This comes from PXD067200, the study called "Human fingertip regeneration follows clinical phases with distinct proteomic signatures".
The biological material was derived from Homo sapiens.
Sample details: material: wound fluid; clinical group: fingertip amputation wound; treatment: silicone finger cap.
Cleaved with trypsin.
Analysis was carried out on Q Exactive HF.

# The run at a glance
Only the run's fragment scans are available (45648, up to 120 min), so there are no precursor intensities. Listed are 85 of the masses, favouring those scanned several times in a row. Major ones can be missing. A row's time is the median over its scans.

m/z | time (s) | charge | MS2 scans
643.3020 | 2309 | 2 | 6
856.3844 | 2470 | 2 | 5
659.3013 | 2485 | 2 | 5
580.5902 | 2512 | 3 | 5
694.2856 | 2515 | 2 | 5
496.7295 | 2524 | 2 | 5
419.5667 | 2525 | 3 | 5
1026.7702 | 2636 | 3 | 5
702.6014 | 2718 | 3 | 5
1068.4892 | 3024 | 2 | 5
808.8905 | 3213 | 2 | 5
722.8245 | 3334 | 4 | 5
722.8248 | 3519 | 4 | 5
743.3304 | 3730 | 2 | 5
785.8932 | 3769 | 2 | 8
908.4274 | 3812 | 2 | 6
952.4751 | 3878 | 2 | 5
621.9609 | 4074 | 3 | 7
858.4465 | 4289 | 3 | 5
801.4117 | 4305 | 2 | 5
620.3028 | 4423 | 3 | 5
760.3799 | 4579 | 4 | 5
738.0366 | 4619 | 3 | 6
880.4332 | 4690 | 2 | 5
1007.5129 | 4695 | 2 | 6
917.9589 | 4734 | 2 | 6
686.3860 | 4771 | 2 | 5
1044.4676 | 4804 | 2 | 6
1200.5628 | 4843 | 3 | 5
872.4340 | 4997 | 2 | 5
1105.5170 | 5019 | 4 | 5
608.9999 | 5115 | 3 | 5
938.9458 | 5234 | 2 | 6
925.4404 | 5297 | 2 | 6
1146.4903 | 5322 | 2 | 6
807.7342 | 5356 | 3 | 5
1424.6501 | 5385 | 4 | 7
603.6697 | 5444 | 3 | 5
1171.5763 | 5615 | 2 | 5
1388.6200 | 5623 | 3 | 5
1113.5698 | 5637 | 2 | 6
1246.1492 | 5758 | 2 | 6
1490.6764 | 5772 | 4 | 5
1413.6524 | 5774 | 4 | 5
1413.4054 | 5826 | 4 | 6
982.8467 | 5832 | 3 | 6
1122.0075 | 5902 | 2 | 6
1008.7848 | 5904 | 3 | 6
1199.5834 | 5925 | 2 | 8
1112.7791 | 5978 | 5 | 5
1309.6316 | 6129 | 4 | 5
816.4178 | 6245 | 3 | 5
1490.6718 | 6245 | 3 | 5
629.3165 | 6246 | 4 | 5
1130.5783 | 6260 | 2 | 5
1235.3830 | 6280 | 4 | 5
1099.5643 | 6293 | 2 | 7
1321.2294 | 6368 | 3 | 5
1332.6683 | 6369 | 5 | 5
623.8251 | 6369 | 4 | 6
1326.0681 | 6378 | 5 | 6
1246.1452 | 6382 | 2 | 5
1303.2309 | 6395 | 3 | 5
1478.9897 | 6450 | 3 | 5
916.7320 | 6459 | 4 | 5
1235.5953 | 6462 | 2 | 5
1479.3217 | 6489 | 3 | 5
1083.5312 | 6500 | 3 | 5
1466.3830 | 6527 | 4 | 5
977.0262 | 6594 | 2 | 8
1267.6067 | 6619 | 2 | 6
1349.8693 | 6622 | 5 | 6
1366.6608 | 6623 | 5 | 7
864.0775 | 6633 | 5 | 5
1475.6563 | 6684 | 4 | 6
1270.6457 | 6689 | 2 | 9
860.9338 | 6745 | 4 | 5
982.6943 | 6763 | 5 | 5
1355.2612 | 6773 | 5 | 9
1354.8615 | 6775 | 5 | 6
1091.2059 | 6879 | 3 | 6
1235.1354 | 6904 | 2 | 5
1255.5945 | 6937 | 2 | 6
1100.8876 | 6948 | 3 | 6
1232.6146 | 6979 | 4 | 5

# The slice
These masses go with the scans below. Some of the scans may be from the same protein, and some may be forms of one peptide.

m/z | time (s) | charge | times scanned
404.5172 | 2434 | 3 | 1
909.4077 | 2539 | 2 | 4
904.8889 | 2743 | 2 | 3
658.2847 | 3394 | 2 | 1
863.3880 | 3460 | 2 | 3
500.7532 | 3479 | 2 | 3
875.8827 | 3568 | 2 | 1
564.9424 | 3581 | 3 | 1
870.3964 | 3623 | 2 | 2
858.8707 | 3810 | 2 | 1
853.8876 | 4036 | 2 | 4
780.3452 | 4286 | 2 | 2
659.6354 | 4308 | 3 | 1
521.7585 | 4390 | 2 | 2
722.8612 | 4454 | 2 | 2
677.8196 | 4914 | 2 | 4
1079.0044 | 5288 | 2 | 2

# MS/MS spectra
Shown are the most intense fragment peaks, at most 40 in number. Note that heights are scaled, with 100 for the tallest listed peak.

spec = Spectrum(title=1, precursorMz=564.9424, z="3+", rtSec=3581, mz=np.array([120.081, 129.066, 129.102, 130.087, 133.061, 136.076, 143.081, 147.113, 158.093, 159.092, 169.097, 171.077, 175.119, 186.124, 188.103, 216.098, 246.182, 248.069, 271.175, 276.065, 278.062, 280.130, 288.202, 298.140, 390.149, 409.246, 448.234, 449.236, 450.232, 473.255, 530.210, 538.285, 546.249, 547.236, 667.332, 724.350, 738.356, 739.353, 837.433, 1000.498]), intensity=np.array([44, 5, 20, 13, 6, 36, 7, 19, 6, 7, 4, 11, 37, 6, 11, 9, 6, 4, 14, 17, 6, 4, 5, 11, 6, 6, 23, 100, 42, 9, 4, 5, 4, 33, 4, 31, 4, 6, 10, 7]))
Labelled peaks: y1-H2O = 129.102 | y1-NH3 = 130.087 | imm(Y) = 136.076 | y1 = 147.113 | a2 = 188.103 | b2 = 216.098 | y2 = 246.182 | y3 = 409.246 | y4 = 538.285 | y5 = 667.332 | y6 = 724.350 | y11++ = 739.353 | y7 = 837.433 | y8 = 1000.498
Putative peptide: NTYEK[Carbamidomethyl]YLGEEYVK
Probability: 0.60
Could also be: NTYE[Carbamidomethyl]KYLGEEYVK (confidence 0.10); something else (confidence 0.30)
Localization is not certain.
From: Serotransferrin (TF, P02787), if the peptide is right

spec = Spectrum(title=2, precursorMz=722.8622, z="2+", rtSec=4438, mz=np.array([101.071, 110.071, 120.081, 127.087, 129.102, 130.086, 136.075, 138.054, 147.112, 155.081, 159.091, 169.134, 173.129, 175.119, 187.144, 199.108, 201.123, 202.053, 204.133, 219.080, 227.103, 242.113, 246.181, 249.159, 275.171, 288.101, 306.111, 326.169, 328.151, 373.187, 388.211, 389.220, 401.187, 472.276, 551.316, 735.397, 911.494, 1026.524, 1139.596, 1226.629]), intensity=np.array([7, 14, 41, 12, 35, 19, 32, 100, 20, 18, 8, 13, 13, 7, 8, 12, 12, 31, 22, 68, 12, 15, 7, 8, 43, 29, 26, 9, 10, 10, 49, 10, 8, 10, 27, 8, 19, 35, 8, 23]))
Labelled peaks: imm(F) = 120.081 | y1-H2O = 129.102 | y1-NH3 = 130.086 | imm(Y) = 136.075 | y1 = 147.112 | b2-CH4SO = 155.081 | int SL-CO = 173.129 | int SL = 201.123 | y2 = 204.133 | b2 = 219.080 | b3-CH4SO = 242.113 | y3 = 275.171 | b3-H2O = 288.101 | b3 = 306.111 | b4-H2O = 401.187 | y5 = 551.316 | y9 = 911.494 | y10 = 1026.524 | y11 = 1139.596 | y12 = 1226.629
Putative peptide: AM[Oxidation]SLDGGFVYIAGK
Probability: 0.99
From: Serotransferrin (TF, P02787)

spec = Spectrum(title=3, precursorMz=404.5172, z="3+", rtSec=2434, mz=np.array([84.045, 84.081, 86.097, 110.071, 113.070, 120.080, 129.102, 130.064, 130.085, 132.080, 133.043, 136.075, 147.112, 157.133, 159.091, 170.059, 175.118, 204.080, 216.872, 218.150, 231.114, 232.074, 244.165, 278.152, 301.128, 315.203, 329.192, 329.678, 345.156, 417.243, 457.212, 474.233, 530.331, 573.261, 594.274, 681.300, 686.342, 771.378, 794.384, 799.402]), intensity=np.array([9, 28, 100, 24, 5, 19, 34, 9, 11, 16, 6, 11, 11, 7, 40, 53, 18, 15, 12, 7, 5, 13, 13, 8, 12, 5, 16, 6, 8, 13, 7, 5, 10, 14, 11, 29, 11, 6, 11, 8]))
Labelled peaks: imm(E-H2O) = 84.045 | imm(L/I) = 86.097 | imm(H) = 110.071 | imm(C(cam)) = 133.043 | imm(W) = 159.091 | y1 = 175.118 | int C[Carbamidomethyl]AL = 345.156 | y3 = 457.212 | y4 = 594.274 | y5 = 681.300 | y6 = 794.384
Putative peptide: WC[Carbamidomethyl]ALSHH[Oxidation]ER
Probability: 0.70
Could also be: something else (confidence 0.30)
From: Serotransferrin (TF, P02787), if the peptide is right

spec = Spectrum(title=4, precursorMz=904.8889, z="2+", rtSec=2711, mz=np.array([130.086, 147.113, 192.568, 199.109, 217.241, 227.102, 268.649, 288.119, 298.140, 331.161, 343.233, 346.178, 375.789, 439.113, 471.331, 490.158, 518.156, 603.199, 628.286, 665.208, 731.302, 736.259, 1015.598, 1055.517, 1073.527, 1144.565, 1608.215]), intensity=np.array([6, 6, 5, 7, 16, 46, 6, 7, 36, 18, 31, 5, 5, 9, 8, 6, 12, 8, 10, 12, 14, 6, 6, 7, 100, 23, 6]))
Labelled peaks: y1-NH3 = 130.086 | y1 = 147.113 | int PT = 199.109 | int PE = 227.102 | b3 = 288.119 | int PEA = 298.140 | y3 = 343.233 | b4 = 439.113 | y4 = 471.331 | b5-H2O = 518.156 | b6 = 665.208 | int PTDEC[Carbamidomethyl]K = 731.302 | y9-H2O = 1055.517 | y9 = 1073.527 | y10 = 1144.565
Putative peptide: EGTC[Trioxidation]PEAPTDEC[Carbamidomethyl]KPVK
Probability: 0.40
Could also be: something else (confidence 0.60)
From: Serotransferrin (TF, P02787), if the peptide is right

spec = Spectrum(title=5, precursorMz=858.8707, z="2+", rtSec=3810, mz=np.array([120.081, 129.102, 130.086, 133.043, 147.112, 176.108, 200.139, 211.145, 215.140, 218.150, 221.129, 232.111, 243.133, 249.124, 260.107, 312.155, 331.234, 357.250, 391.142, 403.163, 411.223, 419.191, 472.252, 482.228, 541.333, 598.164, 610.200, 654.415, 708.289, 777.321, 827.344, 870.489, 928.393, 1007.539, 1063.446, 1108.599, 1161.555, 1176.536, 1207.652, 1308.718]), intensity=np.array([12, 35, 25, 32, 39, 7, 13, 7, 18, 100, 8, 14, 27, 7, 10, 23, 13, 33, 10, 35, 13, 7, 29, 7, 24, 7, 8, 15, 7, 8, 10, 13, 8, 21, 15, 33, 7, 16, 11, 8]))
Labelled peaks: y1-H2O = 129.102 | y1-NH3 = 130.086 | imm(C(cam)) = 133.043 | y1 = 147.112 | y2-H2O = 200.139 | a2 = 215.140 | y2 = 218.150 | b2 = 243.133 | y3 = 331.234 | b3 = 403.163 | y4 = 482.228 | y6-H2O = 708.289 | y7 = 827.344 | y8 = 928.393
Putative peptide: IEC[Carbamidomethyl]VSAETTEDC[Trioxidation]IAK
Probability: 0.90
From: Serotransferrin (TF, P02787)

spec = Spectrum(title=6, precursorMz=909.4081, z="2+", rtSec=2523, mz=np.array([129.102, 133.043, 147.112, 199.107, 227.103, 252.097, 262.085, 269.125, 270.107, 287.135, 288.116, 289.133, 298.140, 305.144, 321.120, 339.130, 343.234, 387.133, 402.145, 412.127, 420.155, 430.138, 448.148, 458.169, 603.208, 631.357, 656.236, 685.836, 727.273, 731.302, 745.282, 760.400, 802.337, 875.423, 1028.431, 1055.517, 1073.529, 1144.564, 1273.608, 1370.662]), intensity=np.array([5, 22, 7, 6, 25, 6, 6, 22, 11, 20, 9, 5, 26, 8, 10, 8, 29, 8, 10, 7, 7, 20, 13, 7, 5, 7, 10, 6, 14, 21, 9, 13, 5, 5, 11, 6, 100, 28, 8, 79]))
Labelled peaks: y1-H2O = 129.102 | imm(C(cam)) = 133.043 | y1 = 147.112 | int PT = 199.107 | int PE = 227.103 | int TC[Carbamidomethyl] = 262.085 | b3-H2O = 270.107 | b3 = 288.116 | int C[Carbamidomethyl]K = 289.133 | int PEA = 298.140 | y3 = 343.234 | int C[Carbamidomethyl]PE = 387.133 | a4 = 420.155 | b4-H2O = 430.138 | b4 = 448.148 | int C[Carbamidomethyl]PEA = 458.169 | int PTDEC[Carbamidomethyl] = 603.208 | y5 = 631.357 | b6-H2O = 656.236 | y12++ = 685.836 | b7-H2O = 727.273 | int PTDEC[Carbamidomethyl]K = 731.302 | b7 = 745.282 | y6 = 760.400 | y7 = 875.423 | y9-H2O = 1055.517 | y9 = 1073.529 | y10 = 1144.564 | y11 = 1273.608 | y12 = 1370.662
Putative peptide: EGTC[Carbamidomethyl]PEAPTDEC[Carbamidomethyl]KPVK
Probability: 0.99
From: Serotransferrin (TF, P02787)

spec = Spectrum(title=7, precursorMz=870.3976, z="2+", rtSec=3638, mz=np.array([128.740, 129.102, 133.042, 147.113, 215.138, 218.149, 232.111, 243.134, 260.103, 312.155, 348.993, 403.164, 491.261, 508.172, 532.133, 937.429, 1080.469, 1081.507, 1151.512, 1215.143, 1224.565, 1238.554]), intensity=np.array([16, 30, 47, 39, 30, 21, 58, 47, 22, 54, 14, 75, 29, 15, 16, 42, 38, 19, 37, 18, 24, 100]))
Against scan 5, the neutral mass is about 23.05 Da heavier. The peaks in common include scan 5's b2, b3, y1 and y2.
Labelled peaks: y1-H2O = 129.102 | imm(C(cam)) = 133.042 | y1 = 147.113 | a2 = 215.138 | y2 = 218.149 | int C[Carbamidomethyl]V-CO = 232.111 | b2 = 243.134 | int C[Carbamidomethyl]V = 260.103 | b3 = 403.164 | y4 = 491.261 | y8 = 937.429 | y9 = 1080.469 | y10 = 1151.512 | y11 = 1238.554
Putative peptide: IEC[Carbamidomethyl]VSAE[Methyl]TTEDC[Carbamidomethyl]IAK
Probability: 0.85
Could also be: something else (confidence 0.15)
From: Serotransferrin (TF, P02787)

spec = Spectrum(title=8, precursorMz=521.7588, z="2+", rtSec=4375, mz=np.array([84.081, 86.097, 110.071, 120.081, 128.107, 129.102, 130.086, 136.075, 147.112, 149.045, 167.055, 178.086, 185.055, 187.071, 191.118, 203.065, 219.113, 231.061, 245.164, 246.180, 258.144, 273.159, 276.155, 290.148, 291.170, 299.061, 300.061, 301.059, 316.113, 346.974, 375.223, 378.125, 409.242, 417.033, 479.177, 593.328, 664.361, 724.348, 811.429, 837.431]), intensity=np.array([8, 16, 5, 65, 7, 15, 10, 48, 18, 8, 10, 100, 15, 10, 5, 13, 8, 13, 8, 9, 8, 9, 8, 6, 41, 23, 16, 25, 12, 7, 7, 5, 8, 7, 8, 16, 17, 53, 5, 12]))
Labelled peaks: imm(K-NH3) = 84.081 | imm(L/I) = 86.097 | y1-H2O = 129.102 | y1-NH3 = 130.086 | imm(Y) = 136.075 | y1 = 147.112 | a1 = 178.086 | int GE = 187.071 | y2 = 246.180 | a2 = 291.170 | int GEE = 316.113 | y3 = 409.242 | int GEEY = 479.177 | y6 = 724.348 | y7 = 837.431
Putative peptide: [Acetyl]-YLGEEYVK
Probability: 0.85
Could also be: something else (confidence 0.15)
From: Serotransferrin (TF, P02787)

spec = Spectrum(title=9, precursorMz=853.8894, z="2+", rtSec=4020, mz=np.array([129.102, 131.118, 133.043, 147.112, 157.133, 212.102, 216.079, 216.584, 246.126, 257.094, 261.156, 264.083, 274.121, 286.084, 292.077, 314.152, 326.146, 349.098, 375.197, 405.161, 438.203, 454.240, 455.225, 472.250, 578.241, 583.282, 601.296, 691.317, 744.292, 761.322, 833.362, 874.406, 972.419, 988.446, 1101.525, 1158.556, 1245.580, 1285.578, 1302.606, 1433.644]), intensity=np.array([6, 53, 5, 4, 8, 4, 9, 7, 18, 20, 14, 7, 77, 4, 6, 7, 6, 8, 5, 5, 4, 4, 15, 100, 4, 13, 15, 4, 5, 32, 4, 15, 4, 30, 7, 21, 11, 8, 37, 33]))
Labelled peaks: y1-H2O = 129.102 | imm(C(cam)) = 133.043 | y1 = 147.112 | int PN = 212.102 | a2 = 246.126 | y2 = 261.156 | int C[Carbamidomethyl]M-CO = 264.083 | b2 = 274.121 | int C[Carbamidomethyl]M = 292.077 | int PNN = 326.146 | int C[Carbamidomethyl]MG = 349.098 | y3 = 375.197 | b3 = 405.161 | y4-H2O = 454.240 | y4-NH3 = 455.225 | y4 = 472.250 | y5-H2O = 583.282 | y5 = 601.296 | y6-NH3 = 744.292 | y6 = 761.322 | b8 = 833.362 | y7 = 874.406 | y8 = 988.446 | y9 = 1101.525 | y10 = 1158.556 | y11 = 1245.580 | y12-NH3 = 1285.578 | y12 = 1302.606 | y13 = 1433.644
Putative peptide: LC[Carbamidomethyl]MGSGLNLC[Carbamidomethyl]EPNNK
Probability: 0.99
From: Serotransferrin (TF, P02787)

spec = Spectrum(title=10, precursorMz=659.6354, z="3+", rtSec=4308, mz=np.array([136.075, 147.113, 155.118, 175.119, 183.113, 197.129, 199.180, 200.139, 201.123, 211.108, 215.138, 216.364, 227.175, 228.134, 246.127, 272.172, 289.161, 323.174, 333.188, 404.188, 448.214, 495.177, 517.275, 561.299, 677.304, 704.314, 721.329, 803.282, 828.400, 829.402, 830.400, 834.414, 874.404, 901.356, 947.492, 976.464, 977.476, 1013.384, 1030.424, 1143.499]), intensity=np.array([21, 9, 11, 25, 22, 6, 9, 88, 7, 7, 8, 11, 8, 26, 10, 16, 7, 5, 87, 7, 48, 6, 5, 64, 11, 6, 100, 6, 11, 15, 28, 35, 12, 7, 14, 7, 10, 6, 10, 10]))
Labelled peaks: imm(Y) = 136.075 | y1 = 175.119 | int LL-CO = 199.180 | a2 = 200.139 | b2-NH3 = 211.108 | int LL = 227.175 | b2 = 228.134 | y3 = 333.188 | y4 = 448.214 | b4 = 495.177 | y5 = 561.299 | y6 = 721.329 | y7 = 834.414 | b7 = 901.356 | y8 = 947.492 | b8-NH3 = 1013.384 | b9 = 1143.499
Putative peptide: NLNEKDYELLC[Carbamidomethyl]LDGTR plus an aluminium ion in place of three protons (+23.958 Da), site not determined
Probability: 0.90
From: Serotransferrin (TF, P02787)

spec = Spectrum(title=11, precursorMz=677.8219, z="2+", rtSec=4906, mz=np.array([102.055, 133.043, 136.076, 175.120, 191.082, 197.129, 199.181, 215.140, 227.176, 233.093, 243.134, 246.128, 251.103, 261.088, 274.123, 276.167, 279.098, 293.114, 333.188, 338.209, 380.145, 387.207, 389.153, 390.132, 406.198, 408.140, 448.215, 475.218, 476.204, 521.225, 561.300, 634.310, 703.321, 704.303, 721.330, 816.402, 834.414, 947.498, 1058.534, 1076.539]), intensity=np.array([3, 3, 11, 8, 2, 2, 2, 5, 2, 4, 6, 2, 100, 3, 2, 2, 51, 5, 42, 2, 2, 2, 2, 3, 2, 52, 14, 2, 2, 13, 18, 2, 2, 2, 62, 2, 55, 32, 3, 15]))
Against scan 10, the neutral mass is about 622.26 Da lighter. Recurring here: scan 10's y1, y3, y4, y5, y6, y7 and y8. Moved by the same mass: scan 10's b7 to 279.098 (b2 here).
Labelled peaks: imm(E) = 102.055 | imm(C(cam)) = 133.043 | imm(Y) = 136.076 | y1 = 175.120 | int LL-CO = 199.181 | int EL-CO = 215.140 | int LL = 227.176 | int EL = 243.134 | int LC[Carbamidomethyl]-CO = 246.128 | a2 = 251.103 | b2-H2O = 261.088 | int LC[Carbamidomethyl] = 274.123 | y2 = 276.167 | b2 = 279.098 | int YE = 293.114 | y3 = 333.188 | a3 = 380.145 | int LLC[Carbamidomethyl] = 387.207 | b3-H2O = 390.132 | int YEL = 406.198 | b3 = 408.140 | y4 = 448.215 | b4 = 521.225 | y5 = 561.300 | b5 = 634.310 | y6-H2O = 703.321 | y6-NH3 = 704.303 | y6 = 721.330 | y7-H2O = 816.402 | y7 = 834.414 | y8 = 947.498 | y9-H2O = 1058.534 | y9 = 1076.539
Putative peptide: DYELLC[Carbamidomethyl]LDGTR
Probability: 0.99
From: Serotransferrin (TF, P02787)

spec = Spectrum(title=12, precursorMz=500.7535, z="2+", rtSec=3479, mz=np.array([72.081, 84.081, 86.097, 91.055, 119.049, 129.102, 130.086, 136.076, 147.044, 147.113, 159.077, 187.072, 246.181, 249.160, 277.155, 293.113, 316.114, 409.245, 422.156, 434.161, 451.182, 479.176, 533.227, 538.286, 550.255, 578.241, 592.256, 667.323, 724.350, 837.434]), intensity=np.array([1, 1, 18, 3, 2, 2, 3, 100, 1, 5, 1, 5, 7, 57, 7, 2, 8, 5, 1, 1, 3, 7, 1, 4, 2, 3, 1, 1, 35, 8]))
Relative to scan 8, this peptide measures about 42.01 Da lighter. The peaks in common include scan 8's y1, y2, y3, y6 and y7.
Labelled peaks: imm(V) = 72.081 | imm(K-NH3) = 84.081 | imm(L/I) = 86.097 | y1-H2O = 129.102 | y1-NH3 = 130.086 | imm(Y) = 136.076 | y1 = 147.113 | int GE-CO = 159.077 | int GE = 187.072 | y2 = 246.181 | a2 = 249.160 | b2 = 277.155 | int EY = 293.113 | int GEE = 316.114 | y3 = 409.245 | int EEY = 422.156 | int GEEY = 479.176 | y4 = 538.286 | b5 = 592.256 | y5 = 667.323 | y6 = 724.350 | y7 = 837.434
Putative peptide: YLGEEYVK
Probability: 0.99
From: Serotransferrin (TF, P02787)

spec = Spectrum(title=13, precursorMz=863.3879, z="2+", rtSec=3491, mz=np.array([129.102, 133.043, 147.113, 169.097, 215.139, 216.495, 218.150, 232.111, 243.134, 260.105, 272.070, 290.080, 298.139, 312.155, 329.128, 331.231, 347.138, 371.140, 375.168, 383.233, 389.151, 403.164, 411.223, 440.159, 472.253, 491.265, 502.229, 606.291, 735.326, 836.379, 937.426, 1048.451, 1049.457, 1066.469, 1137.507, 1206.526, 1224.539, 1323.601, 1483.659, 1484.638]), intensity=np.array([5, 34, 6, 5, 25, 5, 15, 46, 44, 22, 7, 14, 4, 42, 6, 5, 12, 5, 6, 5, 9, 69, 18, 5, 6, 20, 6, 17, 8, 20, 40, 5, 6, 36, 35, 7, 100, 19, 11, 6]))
Compared with scan 5, this peptide measures about 9.03 Da heavier. Recurring here: scan 5's b2, b3, y1, y2 and y3. Moved by the same mass: that scan's y4 to 491.265, y7 to 836.379, y8 to 937.426.
Labelled peaks: y1-H2O = 129.102 | imm(C(cam)) = 133.043 | y1 = 147.113 | a2 = 215.139 | y2 = 218.150 | int C[Carbamidomethyl]V-CO = 232.111 | b2 = 243.134 | int C[Carbamidomethyl]V = 260.105 | int EC[Carbamidomethyl]-H2O = 272.070 | int EC[Carbamidomethyl] = 290.080 | int C[Carbamidomethyl]VS-H2O = 329.128 | y3 = 331.231 | int C[Carbamidomethyl]VS = 347.138 | int EC[Carbamidomethyl]V-H2O = 371.140 | a3 = 375.168 | int EC[Carbamidomethyl]V = 389.151 | b3 = 403.164 | y4 = 491.265 | b4 = 502.229 | y5 = 606.291 | y6 = 735.326 | y7 = 836.379 | y8 = 937.426 | y9-H2O = 1048.451 | y9-NH3 = 1049.457 | y9 = 1066.469 | y10 = 1137.507 | y11-H2O = 1206.526 | y11 = 1224.539 | y12 = 1323.601
Putative peptide: IEC[Carbamidomethyl]VSAETTEDC[Carbamidomethyl]IAK
Probability: 0.99
From: Serotransferrin (TF, P02787)

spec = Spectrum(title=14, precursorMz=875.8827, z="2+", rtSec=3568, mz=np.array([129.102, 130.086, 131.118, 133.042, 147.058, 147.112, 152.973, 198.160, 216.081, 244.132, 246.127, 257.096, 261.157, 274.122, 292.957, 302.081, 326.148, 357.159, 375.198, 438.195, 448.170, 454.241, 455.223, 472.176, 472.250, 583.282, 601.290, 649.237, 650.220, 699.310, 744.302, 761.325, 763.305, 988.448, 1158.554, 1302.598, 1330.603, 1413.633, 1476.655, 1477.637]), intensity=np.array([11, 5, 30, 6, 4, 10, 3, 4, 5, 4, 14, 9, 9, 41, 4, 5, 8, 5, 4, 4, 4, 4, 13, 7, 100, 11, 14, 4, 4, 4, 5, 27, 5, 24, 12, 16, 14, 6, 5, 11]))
Against scan 9, this peptide measures about 43.99 Da heavier. The peaks in common include scan 9's y1, y2, y3, y4, y5, y6, y8 and y10. Shifted by that mass: scan 9's y13 to 1477.637.
Labelled peaks: y1-H2O = 129.102 | y1-NH3 = 130.086 | imm(C(cam)) = 133.042 | y1 = 147.112 | y2-NH3 = 244.132 | a2 = 246.127 | y2 = 261.157 | b2 = 274.122 | int PNN = 326.148 | b3-CH4SO = 357.159 | y3 = 375.198 | y4-H2O = 454.241 | y4-NH3 = 455.223 | y4 = 472.250 | y5-H2O = 583.282 | y5 = 601.290 | b6 = 650.220 | b7-CH4SO = 699.310 | y6-NH3 = 744.302 | y6 = 761.325 | b7 = 763.305 | y8 = 988.448 | y10 = 1158.554 | y12 = 1330.603 | y13-CH4SO = 1413.633 | y13 = 1477.637
Putative peptide: LC[Carbamidomethyl]M[Oxidation]GS[Formyl]GLNLC[Carbamidomethyl]EPNNK
Probability: 0.90
From: Serotransferrin (TF, P02787)

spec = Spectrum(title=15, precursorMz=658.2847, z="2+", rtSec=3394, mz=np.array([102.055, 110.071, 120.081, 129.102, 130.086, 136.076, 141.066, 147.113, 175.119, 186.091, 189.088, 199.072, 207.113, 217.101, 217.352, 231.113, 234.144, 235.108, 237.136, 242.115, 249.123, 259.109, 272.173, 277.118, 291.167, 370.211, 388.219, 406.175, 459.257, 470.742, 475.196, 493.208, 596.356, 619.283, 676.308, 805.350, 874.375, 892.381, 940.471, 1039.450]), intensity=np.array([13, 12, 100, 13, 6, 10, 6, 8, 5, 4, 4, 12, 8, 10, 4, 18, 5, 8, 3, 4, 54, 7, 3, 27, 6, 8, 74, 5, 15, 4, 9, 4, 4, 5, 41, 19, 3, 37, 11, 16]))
Labelled peaks: a1 = 102.055 | imm(F) = 120.081 | y1-H2O = 129.102 | y1-NH3 = 130.086 | y1 = 147.113 | int FS-CO = 207.113 | y2 = 234.144 | int FS = 235.108 | int PGS = 242.115 | a2 = 249.123 | b2-H2O = 259.109 | b2 = 277.118 | y3 = 291.167 | y4-H2O = 370.211 | y4 = 388.219 | b3-H2O = 406.175 | y5 = 459.257 | b4-H2O = 493.208 | y6 = 619.283 | y7 = 676.308 | y8 = 805.350 | y9-H2O = 874.375 | y9 = 892.381 | y10 = 1039.450
Putative peptide: EFFSEGC[Carbamidomethyl]APGSK
Probability: 0.99
From: Serotransferrin (TF, P02787)

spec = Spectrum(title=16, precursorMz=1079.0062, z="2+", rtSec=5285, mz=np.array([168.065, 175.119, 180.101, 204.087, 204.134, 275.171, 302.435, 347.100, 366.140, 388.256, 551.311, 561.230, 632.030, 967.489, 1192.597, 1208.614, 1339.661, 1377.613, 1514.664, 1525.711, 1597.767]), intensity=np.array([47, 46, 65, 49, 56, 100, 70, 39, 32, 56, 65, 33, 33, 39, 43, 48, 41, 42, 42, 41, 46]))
Labelled peaks: y2 = 204.134 | y3 = 275.171 | y4 = 388.256 | y5 = 551.311 | b5 = 561.230 | y12 = 1208.614 | y13 = 1339.661 | y15 = 1525.711
Putative peptide: IM[Oxidation]NGEADAMSLD[Dehydrated]GGFVYIAGK
Probability: 0.25
Could also be: IM[Oxidation]NGEADAMS[Dehydrated]LDGGFVYIAGK (confidence 0.15); something else (confidence 0.60)
Localization is not certain.
From: Serotransferrin (TF, P02787), if the peptide is right

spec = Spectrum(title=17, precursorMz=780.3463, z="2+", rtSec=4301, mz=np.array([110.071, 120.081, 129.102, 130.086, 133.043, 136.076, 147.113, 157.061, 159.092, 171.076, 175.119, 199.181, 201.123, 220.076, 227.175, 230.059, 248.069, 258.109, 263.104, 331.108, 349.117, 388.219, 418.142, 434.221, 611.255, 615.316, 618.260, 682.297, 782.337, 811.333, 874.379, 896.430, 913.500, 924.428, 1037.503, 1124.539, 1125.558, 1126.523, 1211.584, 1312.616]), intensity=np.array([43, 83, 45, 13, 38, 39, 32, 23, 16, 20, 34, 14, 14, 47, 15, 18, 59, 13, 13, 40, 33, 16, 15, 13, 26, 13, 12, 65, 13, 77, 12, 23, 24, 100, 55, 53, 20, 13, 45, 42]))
Labelled peaks: imm(F) = 120.081 | a1 = 133.043 | y1 = 175.119 | int LL-CO = 199.181 | int SL = 201.123 | a2 = 220.076 | int LL = 227.175 | b2-H2O = 230.059 | b2 = 248.069 | b3-H2O = 331.108 | b3 = 349.117 | b4-H2O = 418.142 | y4 = 611.255 | b6-H2O = 618.260 | y5 = 682.297 | y6 = 811.333 | y7 = 924.428 | y8 = 1037.503 | y9 = 1124.539 | y10 = 1211.584 | y11 = 1312.616
Putative peptide: C[Carbamidomethyl]STSSLLEAC[Carbamidomethyl]T[Formyl]FR
Probability: 0.85
Could also be: something else (confidence 0.15)
From: Serotransferrin (TF, P02787)

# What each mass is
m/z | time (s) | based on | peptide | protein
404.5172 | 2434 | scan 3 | WC[Carbamidomethyl]ALSHH[Oxidation]ER (uncertain) | TF, if the peptide is right
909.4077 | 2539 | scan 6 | EGTC[Carbamidomethyl]PEAPTDEC[Carbamidomethyl]KPVK | TF
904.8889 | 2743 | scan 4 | EGTC[Trioxidation]PEAPTDEC[Carbamidomethyl]KPVK (only a guess) | TF, if the peptide is right
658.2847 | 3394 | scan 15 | EFFSEGC[Carbamidomethyl]APGSK | TF
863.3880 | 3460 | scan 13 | IEC[Carbamidomethyl]VSAETTEDC[Carbamidomethyl]IAK | TF
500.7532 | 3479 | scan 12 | YLGEEYVK | TF
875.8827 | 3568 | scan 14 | LC[Carbamidomethyl]M[Oxidation]GS[Formyl]GLNLC[Carbamidomethyl]EPNNK | TF
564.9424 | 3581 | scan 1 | NTYEK[Carbamidomethyl]YLGEEYVK (uncertain) | TF, if the peptide is right
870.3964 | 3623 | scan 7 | IEC[Carbamidomethyl]VSAE[Methyl]TTEDC[Carbamidomethyl]IAK | TF
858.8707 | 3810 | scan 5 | IEC[Carbamidomethyl]VSAETTEDC[Trioxidation]IAK | TF
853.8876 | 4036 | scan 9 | LC[Carbamidomethyl]MGSGLNLC[Carbamidomethyl]EPNNK | TF
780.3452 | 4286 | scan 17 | C[Carbamidomethyl]STSSLLEAC[Carbamidomethyl]T[Formyl]FR | TF
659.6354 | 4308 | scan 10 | NLNEKDYELLC[Carbamidomethyl]LDGTR and an aluminium ion in place of three protons (+23.958 Da), position not fixed by the fragments | TF
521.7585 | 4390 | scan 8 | [Acetyl]-YLGEEYVK | TF
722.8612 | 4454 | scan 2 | AM[Oxidation]SLDGGFVYIAGK | TF
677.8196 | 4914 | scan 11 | DYELLC[Carbamidomethyl]LDGTR | TF
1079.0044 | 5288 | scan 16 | IM[Oxidation]NGEADAMSLD[Dehydrated]GGFVYIAGK (only a guess) | TF, if the peptide is right

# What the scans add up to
- Scans 2, 5, 6, 7, 8, 9, 10, 11, 12, 13, 14, 15 and 17: 9 peptides of Serotransferrin (TF, P02787). These scans cover residues 347-362, 385-399, 407-420, 497-508, 516-530, 572-587, 669-676 and 684-696 of its 698 residues. Scans 1, 3, 4 and 16 may belong here too.